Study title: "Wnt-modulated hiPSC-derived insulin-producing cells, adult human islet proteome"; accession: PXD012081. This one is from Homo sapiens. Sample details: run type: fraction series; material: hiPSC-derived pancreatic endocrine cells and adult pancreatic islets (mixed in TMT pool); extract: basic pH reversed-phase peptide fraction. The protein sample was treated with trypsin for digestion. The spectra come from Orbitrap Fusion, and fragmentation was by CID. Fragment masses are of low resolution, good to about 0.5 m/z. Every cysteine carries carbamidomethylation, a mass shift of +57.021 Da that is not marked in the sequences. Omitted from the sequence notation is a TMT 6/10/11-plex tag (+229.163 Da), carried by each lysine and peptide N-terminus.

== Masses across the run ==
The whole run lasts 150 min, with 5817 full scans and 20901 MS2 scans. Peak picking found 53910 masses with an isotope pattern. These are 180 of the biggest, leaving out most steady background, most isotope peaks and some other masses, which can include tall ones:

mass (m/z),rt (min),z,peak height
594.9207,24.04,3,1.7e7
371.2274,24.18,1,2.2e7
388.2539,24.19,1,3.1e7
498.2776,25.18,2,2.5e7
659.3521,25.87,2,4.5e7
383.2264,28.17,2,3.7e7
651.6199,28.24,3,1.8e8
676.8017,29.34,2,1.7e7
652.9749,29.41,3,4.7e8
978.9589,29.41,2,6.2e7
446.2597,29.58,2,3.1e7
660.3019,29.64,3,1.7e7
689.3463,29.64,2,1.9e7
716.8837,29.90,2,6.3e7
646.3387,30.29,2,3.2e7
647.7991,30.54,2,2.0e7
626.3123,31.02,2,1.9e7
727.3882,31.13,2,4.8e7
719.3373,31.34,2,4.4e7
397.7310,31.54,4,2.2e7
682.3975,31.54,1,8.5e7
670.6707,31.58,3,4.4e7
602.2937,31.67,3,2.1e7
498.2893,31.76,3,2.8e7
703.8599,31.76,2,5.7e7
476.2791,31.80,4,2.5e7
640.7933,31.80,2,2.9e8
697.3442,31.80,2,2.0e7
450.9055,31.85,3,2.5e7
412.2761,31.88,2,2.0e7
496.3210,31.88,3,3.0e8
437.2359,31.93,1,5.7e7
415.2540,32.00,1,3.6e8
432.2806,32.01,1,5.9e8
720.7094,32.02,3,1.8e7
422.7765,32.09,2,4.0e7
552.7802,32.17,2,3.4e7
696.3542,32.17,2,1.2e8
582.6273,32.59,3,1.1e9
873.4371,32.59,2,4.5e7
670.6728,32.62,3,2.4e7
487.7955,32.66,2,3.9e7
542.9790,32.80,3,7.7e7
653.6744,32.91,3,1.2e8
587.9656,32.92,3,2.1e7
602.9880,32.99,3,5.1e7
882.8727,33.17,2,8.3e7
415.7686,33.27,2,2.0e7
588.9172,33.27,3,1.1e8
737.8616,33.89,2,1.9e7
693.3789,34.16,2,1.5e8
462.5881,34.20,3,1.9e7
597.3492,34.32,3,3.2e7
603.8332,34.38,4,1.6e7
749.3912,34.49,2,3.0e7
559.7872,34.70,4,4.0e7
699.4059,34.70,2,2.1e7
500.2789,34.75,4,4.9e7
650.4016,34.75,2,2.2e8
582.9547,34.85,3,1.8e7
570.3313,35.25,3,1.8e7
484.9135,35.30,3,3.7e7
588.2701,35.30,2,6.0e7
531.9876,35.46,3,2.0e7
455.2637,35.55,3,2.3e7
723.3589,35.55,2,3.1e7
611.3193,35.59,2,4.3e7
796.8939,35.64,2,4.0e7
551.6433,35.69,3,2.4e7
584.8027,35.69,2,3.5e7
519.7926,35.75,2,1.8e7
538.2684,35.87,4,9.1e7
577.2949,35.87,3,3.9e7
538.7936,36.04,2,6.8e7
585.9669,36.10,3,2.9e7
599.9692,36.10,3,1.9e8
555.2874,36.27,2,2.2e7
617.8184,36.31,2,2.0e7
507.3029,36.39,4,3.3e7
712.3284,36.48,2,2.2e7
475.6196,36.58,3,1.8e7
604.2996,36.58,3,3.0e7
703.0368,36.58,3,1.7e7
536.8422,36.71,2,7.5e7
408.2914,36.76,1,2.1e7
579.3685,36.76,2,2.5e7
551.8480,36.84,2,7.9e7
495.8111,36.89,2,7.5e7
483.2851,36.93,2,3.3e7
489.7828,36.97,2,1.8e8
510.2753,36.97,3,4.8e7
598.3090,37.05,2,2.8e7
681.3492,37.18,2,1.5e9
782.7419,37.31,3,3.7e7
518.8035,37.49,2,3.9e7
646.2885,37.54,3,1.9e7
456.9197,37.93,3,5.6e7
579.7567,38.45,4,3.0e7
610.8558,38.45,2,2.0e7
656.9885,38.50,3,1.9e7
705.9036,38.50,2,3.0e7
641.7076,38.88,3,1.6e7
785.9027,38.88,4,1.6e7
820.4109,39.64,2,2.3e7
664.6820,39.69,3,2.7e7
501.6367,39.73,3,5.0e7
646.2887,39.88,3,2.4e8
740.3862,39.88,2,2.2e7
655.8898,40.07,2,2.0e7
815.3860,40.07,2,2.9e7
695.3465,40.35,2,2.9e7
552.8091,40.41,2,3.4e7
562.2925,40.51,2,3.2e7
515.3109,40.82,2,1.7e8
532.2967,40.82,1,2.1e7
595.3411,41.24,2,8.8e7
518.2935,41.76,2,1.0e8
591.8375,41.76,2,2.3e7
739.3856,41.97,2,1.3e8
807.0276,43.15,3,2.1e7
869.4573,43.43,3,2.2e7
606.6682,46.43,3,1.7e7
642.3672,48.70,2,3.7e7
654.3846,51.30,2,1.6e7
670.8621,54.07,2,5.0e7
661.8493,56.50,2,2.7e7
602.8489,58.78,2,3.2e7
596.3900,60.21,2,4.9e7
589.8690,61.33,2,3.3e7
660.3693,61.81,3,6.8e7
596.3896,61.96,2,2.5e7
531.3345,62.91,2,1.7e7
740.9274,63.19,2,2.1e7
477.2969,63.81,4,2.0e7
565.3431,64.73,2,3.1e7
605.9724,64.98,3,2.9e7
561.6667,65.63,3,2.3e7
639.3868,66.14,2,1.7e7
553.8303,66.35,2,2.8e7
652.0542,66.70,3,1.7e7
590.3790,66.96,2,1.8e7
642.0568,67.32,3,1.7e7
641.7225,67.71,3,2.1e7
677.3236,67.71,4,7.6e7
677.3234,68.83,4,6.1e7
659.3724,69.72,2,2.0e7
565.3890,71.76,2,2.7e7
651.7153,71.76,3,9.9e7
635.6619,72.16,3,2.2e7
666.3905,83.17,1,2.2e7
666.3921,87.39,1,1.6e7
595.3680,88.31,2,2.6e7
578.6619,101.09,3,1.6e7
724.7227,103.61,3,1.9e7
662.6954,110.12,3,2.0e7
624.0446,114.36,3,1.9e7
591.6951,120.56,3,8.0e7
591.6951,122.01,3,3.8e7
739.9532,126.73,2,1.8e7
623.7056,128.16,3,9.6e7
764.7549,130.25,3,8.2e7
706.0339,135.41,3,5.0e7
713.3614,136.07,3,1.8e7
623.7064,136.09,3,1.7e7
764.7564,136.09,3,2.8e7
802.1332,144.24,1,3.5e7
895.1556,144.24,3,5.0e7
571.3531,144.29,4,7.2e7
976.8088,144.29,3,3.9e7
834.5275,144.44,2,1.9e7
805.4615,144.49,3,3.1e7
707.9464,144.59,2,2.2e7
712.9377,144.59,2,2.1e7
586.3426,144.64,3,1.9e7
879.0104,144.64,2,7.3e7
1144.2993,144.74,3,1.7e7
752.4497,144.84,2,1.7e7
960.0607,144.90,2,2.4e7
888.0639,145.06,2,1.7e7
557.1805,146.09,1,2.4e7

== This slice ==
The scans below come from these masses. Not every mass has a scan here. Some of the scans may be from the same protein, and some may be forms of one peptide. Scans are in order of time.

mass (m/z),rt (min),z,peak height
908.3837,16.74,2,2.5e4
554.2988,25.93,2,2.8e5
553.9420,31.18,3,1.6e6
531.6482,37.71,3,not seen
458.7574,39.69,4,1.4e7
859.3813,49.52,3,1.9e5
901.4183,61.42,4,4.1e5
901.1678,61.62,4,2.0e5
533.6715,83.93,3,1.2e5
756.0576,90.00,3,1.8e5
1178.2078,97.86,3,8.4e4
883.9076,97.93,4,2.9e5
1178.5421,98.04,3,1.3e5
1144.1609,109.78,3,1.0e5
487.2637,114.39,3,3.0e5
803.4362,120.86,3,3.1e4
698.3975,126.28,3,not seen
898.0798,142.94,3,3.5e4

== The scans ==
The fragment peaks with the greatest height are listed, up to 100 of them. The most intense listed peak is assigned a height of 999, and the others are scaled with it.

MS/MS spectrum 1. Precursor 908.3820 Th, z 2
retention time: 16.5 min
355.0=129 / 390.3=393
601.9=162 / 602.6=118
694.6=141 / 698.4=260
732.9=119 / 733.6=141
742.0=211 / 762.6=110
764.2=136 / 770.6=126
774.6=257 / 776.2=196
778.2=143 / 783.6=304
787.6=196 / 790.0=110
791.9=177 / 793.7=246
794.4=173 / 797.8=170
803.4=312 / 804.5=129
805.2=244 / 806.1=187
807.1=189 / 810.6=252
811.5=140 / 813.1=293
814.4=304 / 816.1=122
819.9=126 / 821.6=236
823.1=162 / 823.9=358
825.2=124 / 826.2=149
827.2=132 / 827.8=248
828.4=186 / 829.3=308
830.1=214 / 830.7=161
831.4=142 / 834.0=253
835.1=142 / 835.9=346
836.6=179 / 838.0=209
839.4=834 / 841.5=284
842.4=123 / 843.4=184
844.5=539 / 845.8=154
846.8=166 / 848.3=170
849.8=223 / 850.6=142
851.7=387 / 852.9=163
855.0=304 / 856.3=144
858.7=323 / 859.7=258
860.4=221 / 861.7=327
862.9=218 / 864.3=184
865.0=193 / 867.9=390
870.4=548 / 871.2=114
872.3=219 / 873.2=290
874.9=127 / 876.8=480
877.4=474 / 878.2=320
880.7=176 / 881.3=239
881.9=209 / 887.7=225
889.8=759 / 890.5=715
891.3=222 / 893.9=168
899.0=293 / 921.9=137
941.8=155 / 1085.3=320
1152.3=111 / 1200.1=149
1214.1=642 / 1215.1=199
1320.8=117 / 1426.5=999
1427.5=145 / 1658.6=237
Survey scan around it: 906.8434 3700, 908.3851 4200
Best match: CNCNSGYEPDASGR - very likely
Protein: Fibrillin-2 (FBN2, P35556)
Peak assignments:
390.3	y4 or b1
778.2	b4
848.3	b5-NH3
1085.3	b7
1152.3	y11
1426.5	y13
1427.5	y13 M+1

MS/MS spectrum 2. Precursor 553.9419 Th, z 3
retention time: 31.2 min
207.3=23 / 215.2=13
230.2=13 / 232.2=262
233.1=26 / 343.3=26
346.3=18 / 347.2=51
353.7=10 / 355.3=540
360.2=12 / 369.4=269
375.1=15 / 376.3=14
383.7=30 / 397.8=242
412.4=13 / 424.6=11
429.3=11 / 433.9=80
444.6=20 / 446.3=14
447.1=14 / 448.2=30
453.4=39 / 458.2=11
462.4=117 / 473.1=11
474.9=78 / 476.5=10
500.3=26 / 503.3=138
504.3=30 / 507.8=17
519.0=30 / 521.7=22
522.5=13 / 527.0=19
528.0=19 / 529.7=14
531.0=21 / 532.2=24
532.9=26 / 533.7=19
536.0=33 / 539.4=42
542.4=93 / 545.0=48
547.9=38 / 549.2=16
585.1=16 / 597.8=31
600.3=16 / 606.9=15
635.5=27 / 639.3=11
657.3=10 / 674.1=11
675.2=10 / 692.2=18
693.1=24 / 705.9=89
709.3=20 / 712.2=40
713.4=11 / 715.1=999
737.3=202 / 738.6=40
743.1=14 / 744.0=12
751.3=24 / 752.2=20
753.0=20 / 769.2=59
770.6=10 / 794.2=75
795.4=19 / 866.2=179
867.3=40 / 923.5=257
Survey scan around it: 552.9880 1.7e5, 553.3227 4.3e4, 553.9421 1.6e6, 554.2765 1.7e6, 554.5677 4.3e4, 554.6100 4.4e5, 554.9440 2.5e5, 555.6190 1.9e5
Best match: ICPHGPGYTTDGR - near certain
Protein: Fibrillin-2 (FBN2, P35556)
Peak assignments:
232.2	y2
343.3	b1
347.2	y3
369.4	b4^2
397.8	b5^2
448.2	y4
462.4	y9^2
474.9	b7^2
503.3	b2
504.3	b2 M+1
532.2	y5-NH3
705.9	b11-H2O^2
712.2	y6
713.4	y6 M+1
715.1	b11^2
737.3	b4
769.2	y7
794.2	b5
795.4	b5 M+1
866.2	y8
867.3	y8 M+1
923.5	y9

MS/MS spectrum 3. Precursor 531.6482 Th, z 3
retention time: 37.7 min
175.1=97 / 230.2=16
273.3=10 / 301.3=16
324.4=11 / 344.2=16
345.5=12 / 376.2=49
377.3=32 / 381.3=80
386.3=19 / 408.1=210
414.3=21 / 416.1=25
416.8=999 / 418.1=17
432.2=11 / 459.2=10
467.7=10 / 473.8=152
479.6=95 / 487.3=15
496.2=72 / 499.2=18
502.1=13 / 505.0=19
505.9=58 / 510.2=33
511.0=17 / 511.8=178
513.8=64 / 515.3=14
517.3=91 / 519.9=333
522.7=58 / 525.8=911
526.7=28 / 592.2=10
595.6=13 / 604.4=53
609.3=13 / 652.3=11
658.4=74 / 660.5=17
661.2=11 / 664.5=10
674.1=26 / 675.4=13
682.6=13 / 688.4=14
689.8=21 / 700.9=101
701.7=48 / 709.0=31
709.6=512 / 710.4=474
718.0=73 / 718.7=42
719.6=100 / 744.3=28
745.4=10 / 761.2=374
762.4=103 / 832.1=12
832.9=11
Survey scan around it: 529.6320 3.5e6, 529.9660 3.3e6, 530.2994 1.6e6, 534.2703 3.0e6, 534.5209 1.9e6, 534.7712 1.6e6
Best match: RLFDANKDR - very likely
Protein: Glucose-6-phosphate isomerase (GPI, P06744)
Peak assignments:
175.1	y1
416.8	y5^2 or b5^2
473.8	b6^2 or b8^3
525.8	precursor-H2O^3
604.4	y8^2
700.9	b8-H2O^2
709.6	b8^2
761.2	y4 or b4

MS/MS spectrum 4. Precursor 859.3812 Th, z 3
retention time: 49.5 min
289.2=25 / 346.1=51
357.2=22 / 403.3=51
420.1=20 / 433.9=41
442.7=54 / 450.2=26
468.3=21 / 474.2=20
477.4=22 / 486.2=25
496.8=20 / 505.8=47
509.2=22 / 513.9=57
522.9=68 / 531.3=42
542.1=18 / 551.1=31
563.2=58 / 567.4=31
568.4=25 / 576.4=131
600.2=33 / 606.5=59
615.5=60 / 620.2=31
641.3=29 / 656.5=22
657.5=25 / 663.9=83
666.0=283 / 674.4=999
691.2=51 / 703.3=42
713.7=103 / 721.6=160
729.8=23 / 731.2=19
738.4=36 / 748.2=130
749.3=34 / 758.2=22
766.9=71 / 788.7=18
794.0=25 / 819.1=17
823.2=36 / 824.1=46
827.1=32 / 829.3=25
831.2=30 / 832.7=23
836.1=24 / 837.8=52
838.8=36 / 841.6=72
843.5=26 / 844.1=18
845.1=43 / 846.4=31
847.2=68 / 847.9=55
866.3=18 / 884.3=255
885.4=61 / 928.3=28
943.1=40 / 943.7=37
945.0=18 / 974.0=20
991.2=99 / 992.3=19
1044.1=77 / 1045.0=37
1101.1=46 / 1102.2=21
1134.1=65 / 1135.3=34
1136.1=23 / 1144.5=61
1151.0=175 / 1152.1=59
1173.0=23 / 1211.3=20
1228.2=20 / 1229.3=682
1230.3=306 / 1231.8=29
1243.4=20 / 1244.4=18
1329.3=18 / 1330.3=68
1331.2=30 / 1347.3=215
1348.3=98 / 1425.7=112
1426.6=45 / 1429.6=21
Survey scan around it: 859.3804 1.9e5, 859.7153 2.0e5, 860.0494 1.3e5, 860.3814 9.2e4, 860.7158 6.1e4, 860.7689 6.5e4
Best match: GYIGTYCGQPVCENGCQNGGR - near certain
Protein: Fibrillin-2 (FBN2, P35556)
Peak assignments:
563.2	b3
576.4	y10^2
620.2	b4
663.9	b10^2
674.4	y12^2
691.2	y6
713.7	b11^2
748.2	y7
749.3	y7 M+1
884.3	b6
885.4	b6 M+1
928.3	y16^2
991.2	y9
992.3	y9 M+1
1151.0	y10
1152.1	y10 M+1
1229.3	b9
1230.3	b9 M+1
1347.3	y12
1348.3	y12 M+1
1425.7	b11
1426.6	b11 M+1

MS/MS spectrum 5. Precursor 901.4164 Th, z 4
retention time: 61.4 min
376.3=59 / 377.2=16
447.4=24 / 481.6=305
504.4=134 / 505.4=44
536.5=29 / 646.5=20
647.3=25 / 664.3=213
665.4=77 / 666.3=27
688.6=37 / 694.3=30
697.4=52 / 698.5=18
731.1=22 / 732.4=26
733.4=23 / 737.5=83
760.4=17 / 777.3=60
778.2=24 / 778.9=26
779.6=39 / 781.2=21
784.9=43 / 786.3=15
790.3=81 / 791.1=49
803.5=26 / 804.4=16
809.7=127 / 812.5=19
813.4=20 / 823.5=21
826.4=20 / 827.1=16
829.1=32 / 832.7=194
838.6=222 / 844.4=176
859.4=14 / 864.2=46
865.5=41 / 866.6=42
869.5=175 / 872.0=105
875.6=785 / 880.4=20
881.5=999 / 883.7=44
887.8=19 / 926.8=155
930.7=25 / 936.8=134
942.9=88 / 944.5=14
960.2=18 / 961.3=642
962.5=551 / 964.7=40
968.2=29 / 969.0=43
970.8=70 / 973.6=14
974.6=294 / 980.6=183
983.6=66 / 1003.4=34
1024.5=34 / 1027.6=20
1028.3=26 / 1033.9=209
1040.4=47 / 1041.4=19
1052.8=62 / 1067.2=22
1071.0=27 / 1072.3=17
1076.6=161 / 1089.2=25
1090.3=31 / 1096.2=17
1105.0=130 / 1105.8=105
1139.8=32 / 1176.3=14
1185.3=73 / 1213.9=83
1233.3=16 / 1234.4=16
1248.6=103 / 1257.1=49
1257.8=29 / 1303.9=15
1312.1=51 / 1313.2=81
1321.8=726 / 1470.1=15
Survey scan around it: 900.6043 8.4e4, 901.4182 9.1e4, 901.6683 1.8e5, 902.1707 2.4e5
Best match: CPPGFTQHHTACIDNNECGSQPSLCGAK picked at isotope +1 - likely or CPPGFTQHHTACIDNNECGSQ[Deamidated]PSLCGAK - long shot
Protein: Fibrillin-2 (FBN2, P35556)
Peak assignments (best match):
376.3	y1
377.2	y1 M+1
447.4	y2
481.6	y7^2
504.4	y3
505.4	y3 M+1
647.3	y4-NH3
664.3	y4
665.4	y4 M+1
777.3	y5
778.2	y5 M+1
790.3	b18^3
809.7	b19^3
838.6	b20^3
875.6	y14^2
881.5	b21^3
926.8	b14^2
961.3	y7
983.6	b15^2
1040.4	b16^2
1105.0	b17^2
1213.9	b19^2
1257.1	b20^2

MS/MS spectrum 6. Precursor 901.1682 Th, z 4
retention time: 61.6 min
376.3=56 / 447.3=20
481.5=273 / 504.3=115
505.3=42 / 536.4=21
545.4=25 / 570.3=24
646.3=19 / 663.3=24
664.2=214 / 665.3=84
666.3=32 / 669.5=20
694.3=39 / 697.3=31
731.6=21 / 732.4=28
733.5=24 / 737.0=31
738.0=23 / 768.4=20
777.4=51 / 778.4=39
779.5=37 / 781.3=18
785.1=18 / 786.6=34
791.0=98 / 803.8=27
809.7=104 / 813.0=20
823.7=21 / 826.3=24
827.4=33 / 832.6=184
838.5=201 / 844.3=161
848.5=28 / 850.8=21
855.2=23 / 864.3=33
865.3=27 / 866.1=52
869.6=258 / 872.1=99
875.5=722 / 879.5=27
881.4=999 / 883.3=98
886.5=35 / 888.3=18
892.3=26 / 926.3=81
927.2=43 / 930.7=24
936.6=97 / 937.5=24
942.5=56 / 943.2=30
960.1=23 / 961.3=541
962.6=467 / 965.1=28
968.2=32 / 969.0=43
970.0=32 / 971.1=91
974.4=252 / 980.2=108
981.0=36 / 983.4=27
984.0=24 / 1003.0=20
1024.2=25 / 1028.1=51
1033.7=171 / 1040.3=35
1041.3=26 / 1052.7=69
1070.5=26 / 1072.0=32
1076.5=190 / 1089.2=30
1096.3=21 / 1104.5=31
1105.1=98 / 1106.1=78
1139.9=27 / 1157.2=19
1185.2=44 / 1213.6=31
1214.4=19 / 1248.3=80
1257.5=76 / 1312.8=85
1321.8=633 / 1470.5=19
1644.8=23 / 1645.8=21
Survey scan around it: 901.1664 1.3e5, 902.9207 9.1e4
Best match: CPPGFTQHHTACIDNNECGSQPSLCGAK - near certain
Protein: Fibrillin-2 (FBN2, P35556)
Peak assignments:
376.3	y1
447.3	y2
481.5	y7^2
504.3	y3
505.3	y3 M+1
664.2	y4
665.3	y4 M+1
777.4	y5
838.5	b20^3
864.3	y6
875.5	y14^2
881.4	b21^3
926.3	b14^2
961.3	y7
974.4	b15-H2O^2 or b24-H2O^3
980.2	b24^3
983.4	b15^2
1040.3	b16^2
1105.1	b17^2
1213.6	b19^2
1248.3	b20-H2O^2 or b20-NH3^2

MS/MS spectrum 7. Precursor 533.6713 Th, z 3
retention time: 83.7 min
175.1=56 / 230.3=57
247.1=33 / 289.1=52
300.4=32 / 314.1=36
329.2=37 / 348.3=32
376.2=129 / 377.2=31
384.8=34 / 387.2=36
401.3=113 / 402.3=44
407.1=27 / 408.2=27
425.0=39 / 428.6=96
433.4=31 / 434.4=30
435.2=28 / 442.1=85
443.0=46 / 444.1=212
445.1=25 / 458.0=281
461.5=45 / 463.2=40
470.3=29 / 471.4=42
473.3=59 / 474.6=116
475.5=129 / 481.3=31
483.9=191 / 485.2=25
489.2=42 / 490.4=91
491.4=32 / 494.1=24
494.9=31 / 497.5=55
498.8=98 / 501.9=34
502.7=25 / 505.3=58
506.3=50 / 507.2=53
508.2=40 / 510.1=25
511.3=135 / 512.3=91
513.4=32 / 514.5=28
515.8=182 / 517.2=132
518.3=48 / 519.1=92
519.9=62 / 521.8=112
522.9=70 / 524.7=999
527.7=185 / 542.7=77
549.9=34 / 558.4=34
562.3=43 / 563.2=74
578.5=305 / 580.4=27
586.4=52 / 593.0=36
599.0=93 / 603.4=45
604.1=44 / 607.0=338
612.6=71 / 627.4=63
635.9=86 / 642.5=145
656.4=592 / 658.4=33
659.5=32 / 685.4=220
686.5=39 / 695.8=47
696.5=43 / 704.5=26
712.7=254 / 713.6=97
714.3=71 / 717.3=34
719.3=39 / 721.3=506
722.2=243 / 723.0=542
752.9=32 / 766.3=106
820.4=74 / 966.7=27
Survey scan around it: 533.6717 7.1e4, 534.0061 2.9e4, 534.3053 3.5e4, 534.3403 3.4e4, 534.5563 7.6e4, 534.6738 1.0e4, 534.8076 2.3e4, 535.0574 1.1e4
Best match: VDKLPSNVLR - near certain
Protein: Serine/threonine-protein kinase WNK3 (WNK3, Q9BYP7)
Peak assignments:
175.1	y1
329.2	b1
387.2	y3
401.3	b3^2
444.1	b2
445.1	b2 M+1
458.0	b4^2
527.7	precursor-H2O^3
578.5	y8^2
607.0	b7^2
635.9	y9^2
656.4	b8^2
685.4	y6
686.5	y6 M+1

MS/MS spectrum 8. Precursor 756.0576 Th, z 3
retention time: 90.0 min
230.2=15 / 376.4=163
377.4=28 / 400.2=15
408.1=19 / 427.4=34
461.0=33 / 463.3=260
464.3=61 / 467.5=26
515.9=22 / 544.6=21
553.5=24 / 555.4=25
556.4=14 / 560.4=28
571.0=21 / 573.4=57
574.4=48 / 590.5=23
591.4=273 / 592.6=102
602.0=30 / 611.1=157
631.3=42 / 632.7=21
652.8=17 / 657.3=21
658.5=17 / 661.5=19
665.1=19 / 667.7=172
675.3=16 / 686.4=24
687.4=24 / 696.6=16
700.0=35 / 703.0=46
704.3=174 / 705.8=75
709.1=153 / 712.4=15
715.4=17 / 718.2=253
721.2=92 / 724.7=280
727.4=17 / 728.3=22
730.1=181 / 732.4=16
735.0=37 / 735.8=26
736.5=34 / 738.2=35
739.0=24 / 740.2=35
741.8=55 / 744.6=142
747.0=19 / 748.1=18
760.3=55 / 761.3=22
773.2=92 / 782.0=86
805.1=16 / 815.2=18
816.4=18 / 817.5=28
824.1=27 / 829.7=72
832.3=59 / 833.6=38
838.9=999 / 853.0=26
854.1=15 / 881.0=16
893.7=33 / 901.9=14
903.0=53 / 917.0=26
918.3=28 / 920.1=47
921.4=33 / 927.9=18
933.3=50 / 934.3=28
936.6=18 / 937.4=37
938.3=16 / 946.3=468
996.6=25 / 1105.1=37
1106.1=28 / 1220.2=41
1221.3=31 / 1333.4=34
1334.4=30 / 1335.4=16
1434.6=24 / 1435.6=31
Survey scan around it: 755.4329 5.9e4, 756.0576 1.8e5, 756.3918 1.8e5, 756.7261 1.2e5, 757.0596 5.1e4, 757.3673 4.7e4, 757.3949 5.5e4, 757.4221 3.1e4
Best match: GLCAECGQDLTQLQSK - near certain
Protein: RNA polymerase II subunit A C-terminal domain phosphatase (CTDP1, Q9Y5B0)
Peak assignments:
376.4	y1
377.4	y1 M+1
463.3	y2
464.3	y2 M+1
560.4	b3
591.4	y3
611.1	b9^2
631.3	b4
667.7	b10^2
686.4	y4-H2O
687.4	y4-NH3
704.3	y4
718.2	b11^2
760.3	b5
761.3	b5 M+1
782.0	b12^2
832.3	y5
838.9	b13^2
946.3	b15^2
1333.4	b10
1334.4	b10 M+1
1434.6	b11

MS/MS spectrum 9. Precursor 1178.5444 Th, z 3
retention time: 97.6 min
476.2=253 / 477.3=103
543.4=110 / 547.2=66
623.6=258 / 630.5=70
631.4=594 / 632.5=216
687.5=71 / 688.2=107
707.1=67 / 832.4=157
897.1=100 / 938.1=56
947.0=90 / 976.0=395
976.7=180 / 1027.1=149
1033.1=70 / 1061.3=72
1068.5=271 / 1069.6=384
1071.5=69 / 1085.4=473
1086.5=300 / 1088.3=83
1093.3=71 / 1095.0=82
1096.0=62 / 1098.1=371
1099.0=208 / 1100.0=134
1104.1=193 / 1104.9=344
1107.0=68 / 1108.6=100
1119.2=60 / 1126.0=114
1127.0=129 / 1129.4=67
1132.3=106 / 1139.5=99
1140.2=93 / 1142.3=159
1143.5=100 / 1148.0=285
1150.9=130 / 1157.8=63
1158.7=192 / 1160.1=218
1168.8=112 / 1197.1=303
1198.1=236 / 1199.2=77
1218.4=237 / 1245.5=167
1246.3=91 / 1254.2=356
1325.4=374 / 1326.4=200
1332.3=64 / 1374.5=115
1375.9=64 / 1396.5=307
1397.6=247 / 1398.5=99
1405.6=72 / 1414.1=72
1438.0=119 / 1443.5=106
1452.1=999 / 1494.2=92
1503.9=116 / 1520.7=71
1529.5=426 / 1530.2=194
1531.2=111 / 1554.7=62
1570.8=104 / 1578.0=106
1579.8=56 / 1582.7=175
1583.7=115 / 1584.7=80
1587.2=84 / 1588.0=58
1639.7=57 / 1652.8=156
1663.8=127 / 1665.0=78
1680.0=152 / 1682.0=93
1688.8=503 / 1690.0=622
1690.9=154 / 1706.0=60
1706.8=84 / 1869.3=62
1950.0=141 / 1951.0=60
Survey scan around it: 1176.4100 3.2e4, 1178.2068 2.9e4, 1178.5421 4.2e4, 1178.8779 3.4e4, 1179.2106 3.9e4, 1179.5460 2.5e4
Best match: MDACCCAVGAAWGTECEECPKPGTK picked at isotope +1 - near certain
Protein: Fibrillin-2 (FBN2, P35556)
Peak assignments:
476.2	b2
543.4	y6^2
547.2	b3
631.4	y4
632.5	y4 M+1
707.1	b4
832.4	y10^2
897.1	y11^2
976.0	y13^2
1027.1	b6
1085.4	y6
1086.5	y6 M+1
1098.1	b7
1099.0	b7 M+1
1104.9	y15^2
1140.2	y16^2
1168.8	y17^2
1197.1	b8
1198.1	b8 M+1
1218.4	y18^2
1245.5	y7
1246.3	y7 M+1
1254.2	b9
1325.4	b10
1326.4	b10 M+1
1374.5	y8
1396.5	b11
1397.6	b11 M+1
1503.9	y9
1529.5	y23^2
1587.2	y24^2
1639.7	b13
1663.8	y10
1665.0	y10 M+1

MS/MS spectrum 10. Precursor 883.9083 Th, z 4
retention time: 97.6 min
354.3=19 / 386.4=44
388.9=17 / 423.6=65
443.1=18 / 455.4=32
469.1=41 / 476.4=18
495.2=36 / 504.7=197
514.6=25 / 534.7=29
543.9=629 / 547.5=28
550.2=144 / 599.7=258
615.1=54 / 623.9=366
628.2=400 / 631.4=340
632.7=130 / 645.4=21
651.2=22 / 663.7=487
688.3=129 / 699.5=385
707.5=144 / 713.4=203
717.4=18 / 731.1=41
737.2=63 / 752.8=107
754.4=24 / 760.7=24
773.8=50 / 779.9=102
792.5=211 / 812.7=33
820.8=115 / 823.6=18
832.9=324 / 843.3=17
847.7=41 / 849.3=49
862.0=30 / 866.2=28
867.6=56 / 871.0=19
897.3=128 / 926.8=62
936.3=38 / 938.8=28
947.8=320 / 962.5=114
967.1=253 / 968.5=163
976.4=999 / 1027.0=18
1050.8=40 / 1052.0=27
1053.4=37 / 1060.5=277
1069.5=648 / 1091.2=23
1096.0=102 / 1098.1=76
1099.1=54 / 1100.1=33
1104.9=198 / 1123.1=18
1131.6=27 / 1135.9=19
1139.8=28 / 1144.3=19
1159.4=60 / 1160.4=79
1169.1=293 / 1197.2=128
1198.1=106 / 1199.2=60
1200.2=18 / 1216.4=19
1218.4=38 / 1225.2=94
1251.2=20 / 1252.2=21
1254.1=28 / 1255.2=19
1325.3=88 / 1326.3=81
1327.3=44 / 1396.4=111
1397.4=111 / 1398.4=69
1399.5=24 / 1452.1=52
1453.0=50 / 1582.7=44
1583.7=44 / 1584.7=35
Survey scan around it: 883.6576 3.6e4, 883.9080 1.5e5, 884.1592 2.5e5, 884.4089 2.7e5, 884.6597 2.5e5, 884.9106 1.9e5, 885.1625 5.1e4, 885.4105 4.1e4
Best match: MDACCCAVGAAWGTECEECPKPGTK - near certain
Protein: Fibrillin-2 (FBN2, P35556)
Peak assignments:
476.4	b2
547.5	b3
631.4	y4
688.3	y8^2
713.4	y14^3
752.8	y9^2
820.8	b13^2
849.3	b5-H2O
897.3	y11^2
947.8	y12^2
967.1	y13-H2O^2
976.4	y13^2
1069.5	y14^2
1104.9	y15^2
1218.4	y18^2
1396.4	b11
1397.4	b11 M+1
1582.7	b12
1583.7	b12 M+1

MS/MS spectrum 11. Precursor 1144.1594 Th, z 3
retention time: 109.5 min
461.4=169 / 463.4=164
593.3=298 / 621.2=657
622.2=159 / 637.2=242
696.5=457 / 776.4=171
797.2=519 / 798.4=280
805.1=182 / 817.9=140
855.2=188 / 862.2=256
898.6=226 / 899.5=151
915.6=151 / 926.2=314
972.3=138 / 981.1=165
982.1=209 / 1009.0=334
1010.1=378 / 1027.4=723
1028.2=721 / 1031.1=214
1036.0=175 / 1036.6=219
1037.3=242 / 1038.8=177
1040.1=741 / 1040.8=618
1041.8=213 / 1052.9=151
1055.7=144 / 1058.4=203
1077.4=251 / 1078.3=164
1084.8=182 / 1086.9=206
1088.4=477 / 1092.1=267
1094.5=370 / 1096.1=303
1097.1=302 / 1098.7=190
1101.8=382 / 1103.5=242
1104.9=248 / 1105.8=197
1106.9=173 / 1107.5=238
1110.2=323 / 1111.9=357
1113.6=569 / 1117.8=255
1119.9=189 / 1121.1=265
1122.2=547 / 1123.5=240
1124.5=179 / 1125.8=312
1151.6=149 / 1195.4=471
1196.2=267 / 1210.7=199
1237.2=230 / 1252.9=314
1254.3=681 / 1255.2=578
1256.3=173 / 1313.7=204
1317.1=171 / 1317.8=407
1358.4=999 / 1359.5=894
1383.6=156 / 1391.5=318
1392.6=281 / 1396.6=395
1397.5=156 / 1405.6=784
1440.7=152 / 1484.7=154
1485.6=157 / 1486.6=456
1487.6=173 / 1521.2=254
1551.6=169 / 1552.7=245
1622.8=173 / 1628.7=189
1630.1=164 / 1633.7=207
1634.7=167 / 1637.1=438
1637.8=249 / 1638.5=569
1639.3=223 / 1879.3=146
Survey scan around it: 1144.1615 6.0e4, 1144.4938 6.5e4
Best match: CACPSGFSFDQ[Deamidated]FSSACHDVNECSSSK - toss-up or CACPSGFSFDQFSSACHDVNECSSSK picked at isotope +1 - toss-up or CACPSGFSFDQFSSACHDVN[Deamidated]ECSSSK - long shot
Protein: Fibrillin-2 (FBN2, P35556)
Peak assignments (best match):
621.2	b3
622.2	b3 M+1
637.2	y4
776.4	y11^2
797.2	y5
798.4	y5 M+1
805.1	b5
855.2	y13^2
862.2	b6
898.6	y14^2
926.2	y6
972.3	y15^2
1037.3	y16^2
1040.1	y7
1094.5	y17^2
1252.9	b20^2
1254.3	y9
1255.2	y9 M+1
1313.7	y21^2
1317.8	b21^2
1358.4	b10
1359.5	b10 M+1
1391.5	y10
1392.6	y10 M+1
1405.6	y23^2
1484.7	b24^2
1485.6	y24^2
1521.2	y25^2
1551.6	y11
1622.8	y12

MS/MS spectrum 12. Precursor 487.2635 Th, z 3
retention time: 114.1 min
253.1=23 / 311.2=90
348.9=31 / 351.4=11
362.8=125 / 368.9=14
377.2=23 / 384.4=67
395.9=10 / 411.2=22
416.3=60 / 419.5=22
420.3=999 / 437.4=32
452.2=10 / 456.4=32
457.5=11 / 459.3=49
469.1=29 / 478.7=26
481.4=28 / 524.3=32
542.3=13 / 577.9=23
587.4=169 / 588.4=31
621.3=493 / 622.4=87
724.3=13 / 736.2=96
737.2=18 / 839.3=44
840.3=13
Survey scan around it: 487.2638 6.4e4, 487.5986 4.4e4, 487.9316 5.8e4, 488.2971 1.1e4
Best match: IIMHDPFAMR - very likely or DNYNHPNK - long shot
More than one sequence is compatible with the scan.
Peak assignments (best match):
311.2	y5^2
362.8	b4^2
377.2	y3
411.2	b5-H2O^2
420.3	b5^2
437.4	y7^2
456.4	b2
457.5	b2 M+1
469.1	b6^2
481.4	precursor-H2O^3
524.3	y4
577.9	b8^2
587.4	b3
588.4	b3 M+1
621.3	y5
622.4	y5 M+1
736.2	y6
737.2	y6 M+1
839.3	b5
840.3	b5 M+1

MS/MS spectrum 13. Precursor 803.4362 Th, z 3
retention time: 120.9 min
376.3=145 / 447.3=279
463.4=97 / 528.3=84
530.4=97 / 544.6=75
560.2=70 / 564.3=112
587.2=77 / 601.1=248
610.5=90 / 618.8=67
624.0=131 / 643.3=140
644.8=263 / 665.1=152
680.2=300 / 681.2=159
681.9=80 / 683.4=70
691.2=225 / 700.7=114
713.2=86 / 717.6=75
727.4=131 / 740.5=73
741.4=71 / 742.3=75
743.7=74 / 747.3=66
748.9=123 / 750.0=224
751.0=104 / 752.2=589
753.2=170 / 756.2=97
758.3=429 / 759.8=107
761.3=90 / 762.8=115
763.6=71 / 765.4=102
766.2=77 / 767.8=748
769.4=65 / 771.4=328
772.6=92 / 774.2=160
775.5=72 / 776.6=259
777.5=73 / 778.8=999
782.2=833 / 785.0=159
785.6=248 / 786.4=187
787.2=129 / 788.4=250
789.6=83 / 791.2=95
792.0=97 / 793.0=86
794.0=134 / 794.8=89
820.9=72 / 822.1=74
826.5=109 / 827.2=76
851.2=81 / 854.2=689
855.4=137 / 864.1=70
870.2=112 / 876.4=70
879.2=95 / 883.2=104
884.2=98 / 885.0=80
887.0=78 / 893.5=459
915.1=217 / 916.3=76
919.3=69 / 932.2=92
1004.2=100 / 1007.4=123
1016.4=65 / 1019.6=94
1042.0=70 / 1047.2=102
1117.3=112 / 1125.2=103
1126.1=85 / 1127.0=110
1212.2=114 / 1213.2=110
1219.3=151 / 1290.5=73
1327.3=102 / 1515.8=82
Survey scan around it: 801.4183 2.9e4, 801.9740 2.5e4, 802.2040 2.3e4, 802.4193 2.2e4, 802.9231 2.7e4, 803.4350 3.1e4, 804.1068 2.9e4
Best match: GQIHLDPQQDYQLLQVQR - near certain
Protein: Dopamine beta-hydroxylase (DBH, P09172)
Peak assignments:
447.3	b6^2
528.3	b3
530.4	y4
624.0	b9^2
643.3	y5
758.3	y12^2
761.3	b5-NH3
762.8	b11^2
827.2	b12^2
876.4	b6-NH3
893.5	b6
1004.2	b15^2
1290.5	y10
1515.8	y12

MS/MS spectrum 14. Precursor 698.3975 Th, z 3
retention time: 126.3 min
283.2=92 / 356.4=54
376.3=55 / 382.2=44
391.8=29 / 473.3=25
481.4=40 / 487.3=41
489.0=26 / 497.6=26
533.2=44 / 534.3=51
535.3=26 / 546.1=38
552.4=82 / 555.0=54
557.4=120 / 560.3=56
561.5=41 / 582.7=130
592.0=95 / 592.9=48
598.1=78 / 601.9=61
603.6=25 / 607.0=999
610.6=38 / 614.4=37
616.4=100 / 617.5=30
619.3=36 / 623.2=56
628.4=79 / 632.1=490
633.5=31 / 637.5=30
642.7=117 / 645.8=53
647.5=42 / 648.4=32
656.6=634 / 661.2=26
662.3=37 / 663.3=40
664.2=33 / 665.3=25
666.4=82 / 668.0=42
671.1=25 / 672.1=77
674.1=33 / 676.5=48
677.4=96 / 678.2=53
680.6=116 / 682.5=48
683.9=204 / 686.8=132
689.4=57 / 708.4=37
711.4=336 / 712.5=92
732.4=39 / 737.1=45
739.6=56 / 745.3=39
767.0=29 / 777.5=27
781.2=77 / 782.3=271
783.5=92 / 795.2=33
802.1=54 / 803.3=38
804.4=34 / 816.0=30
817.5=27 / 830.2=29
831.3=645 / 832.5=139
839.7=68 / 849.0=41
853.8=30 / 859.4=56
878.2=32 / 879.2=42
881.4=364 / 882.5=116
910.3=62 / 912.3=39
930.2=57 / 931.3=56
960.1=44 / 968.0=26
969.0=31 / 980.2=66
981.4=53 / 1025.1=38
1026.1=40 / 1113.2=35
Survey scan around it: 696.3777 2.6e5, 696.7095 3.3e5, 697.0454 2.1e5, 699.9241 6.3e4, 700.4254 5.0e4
Best match: ELCAQPGQVVAPGAVLVR - near certain
Protein: RNA polymerase II subunit A C-terminal domain phosphatase (CTDP1, Q9Y5B0)
Peak assignments:
557.4	y5 or b8^2
607.0	b9^2
632.1	y13^2 or b3
656.6	b10^2
711.4	y7
712.5	y7 M+1
782.3	y8
831.3	b5
881.4	y9
882.5	y9 M+1

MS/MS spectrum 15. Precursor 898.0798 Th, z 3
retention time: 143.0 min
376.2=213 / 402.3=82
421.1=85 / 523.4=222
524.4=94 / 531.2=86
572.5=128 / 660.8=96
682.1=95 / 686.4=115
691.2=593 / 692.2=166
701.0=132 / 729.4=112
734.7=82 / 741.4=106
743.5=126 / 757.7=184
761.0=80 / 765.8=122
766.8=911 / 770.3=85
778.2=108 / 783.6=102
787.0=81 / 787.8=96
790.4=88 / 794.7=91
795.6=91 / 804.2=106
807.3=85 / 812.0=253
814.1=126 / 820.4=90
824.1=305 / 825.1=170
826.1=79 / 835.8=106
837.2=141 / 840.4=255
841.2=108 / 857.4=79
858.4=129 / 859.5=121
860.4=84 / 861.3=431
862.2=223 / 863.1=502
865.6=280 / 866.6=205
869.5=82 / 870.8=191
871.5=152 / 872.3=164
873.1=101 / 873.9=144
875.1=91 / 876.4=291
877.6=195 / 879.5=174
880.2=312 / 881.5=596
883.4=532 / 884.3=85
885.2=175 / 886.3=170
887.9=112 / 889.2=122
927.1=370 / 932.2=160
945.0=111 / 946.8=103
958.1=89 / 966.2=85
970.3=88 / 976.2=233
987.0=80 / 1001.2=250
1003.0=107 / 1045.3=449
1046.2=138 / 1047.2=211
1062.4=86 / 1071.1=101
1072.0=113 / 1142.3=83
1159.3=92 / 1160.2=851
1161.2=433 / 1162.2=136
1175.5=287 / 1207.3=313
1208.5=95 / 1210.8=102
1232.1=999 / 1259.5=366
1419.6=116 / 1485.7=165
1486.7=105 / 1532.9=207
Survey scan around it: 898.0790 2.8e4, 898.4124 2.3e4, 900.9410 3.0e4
Best match: DINECALDPDICAN[Deamidated]GICENLR - very likely
Protein: Fibrillin-2 (FBN2, P35556)
Peak assignments:
531.2	y4
660.8	y11^2
691.2	y5
692.2	y5 M+1
743.5	b11^2
766.8	y13^2
804.2	y6
824.1	y14^2
861.3	y7
862.2	y7 M+1
932.2	b6
945.0	b15^2
976.2	y8
1001.2	b16^2
1045.3	b7
1046.2	b7 M+1
1047.2	y9
1142.3	b8-H2O
1160.2	b8
1161.2	b8 M+1
1207.3	y10
1259.5	b20^2

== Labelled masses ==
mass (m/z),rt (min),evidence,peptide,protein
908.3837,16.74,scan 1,CNCNSGYEPDASGR,FBN2
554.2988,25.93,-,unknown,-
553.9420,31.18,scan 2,ICPHGPGYTTDGR,FBN2
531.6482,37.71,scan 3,RLFDANKDR,GPI
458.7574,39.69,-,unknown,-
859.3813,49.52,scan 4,GYIGTYCGQPVCENGCQNGGR,FBN2
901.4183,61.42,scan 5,CPPGFTQHHTACIDNNECGSQPSLCGAK picked at isotope +1 (modification uncertain),FBN2
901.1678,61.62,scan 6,CPPGFTQHHTACIDNNECGSQPSLCGAK,FBN2
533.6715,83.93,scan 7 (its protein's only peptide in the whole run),VDKLPSNVLR,WNK3 (rests on one peptide)
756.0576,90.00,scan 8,GLCAECGQDLTQLQSK,CTDP1
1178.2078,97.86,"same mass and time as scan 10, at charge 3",MDACCCAVGAAWGTECEECPKPGTK,FBN2
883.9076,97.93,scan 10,MDACCCAVGAAWGTECEECPKPGTK,FBN2
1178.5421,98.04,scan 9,MDACCCAVGAAWGTECEECPKPGTK picked at isotope +1,FBN2
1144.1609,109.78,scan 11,CACPSGFSFDQ[Deamidated]FSSACHDVNECSSSK (modification uncertain),FBN2
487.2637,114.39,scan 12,IIMHDPFAMR,-
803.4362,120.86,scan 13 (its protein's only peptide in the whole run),GQIHLDPQQDYQLLQVQR,DBH (rests on one peptide)
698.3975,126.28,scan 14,ELCAQPGQVVAPGAVLVR,CTDP1
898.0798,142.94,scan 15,DINECALDPDICAN[Deamidated]GICENLR,FBN2

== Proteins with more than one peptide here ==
- Scans 1, 2, 4, 5, 6, 9, 10, 11 and 15: 7 peptides of Fibrillin-2 (FBN2, P35556). These scans cover residues 169-189, 768-788, 793-806, 1022-1046, 2436-2448, 2558-2585 and 2678-2703 of its 2912 residues.
- Scans 8 and 14: 2 peptides of RNA polymerase II subunit A C-terminal domain phosphatase (CTDP1, Q9Y5B0). These scans cover residues 93-110 and 122-137 of its 961 residues.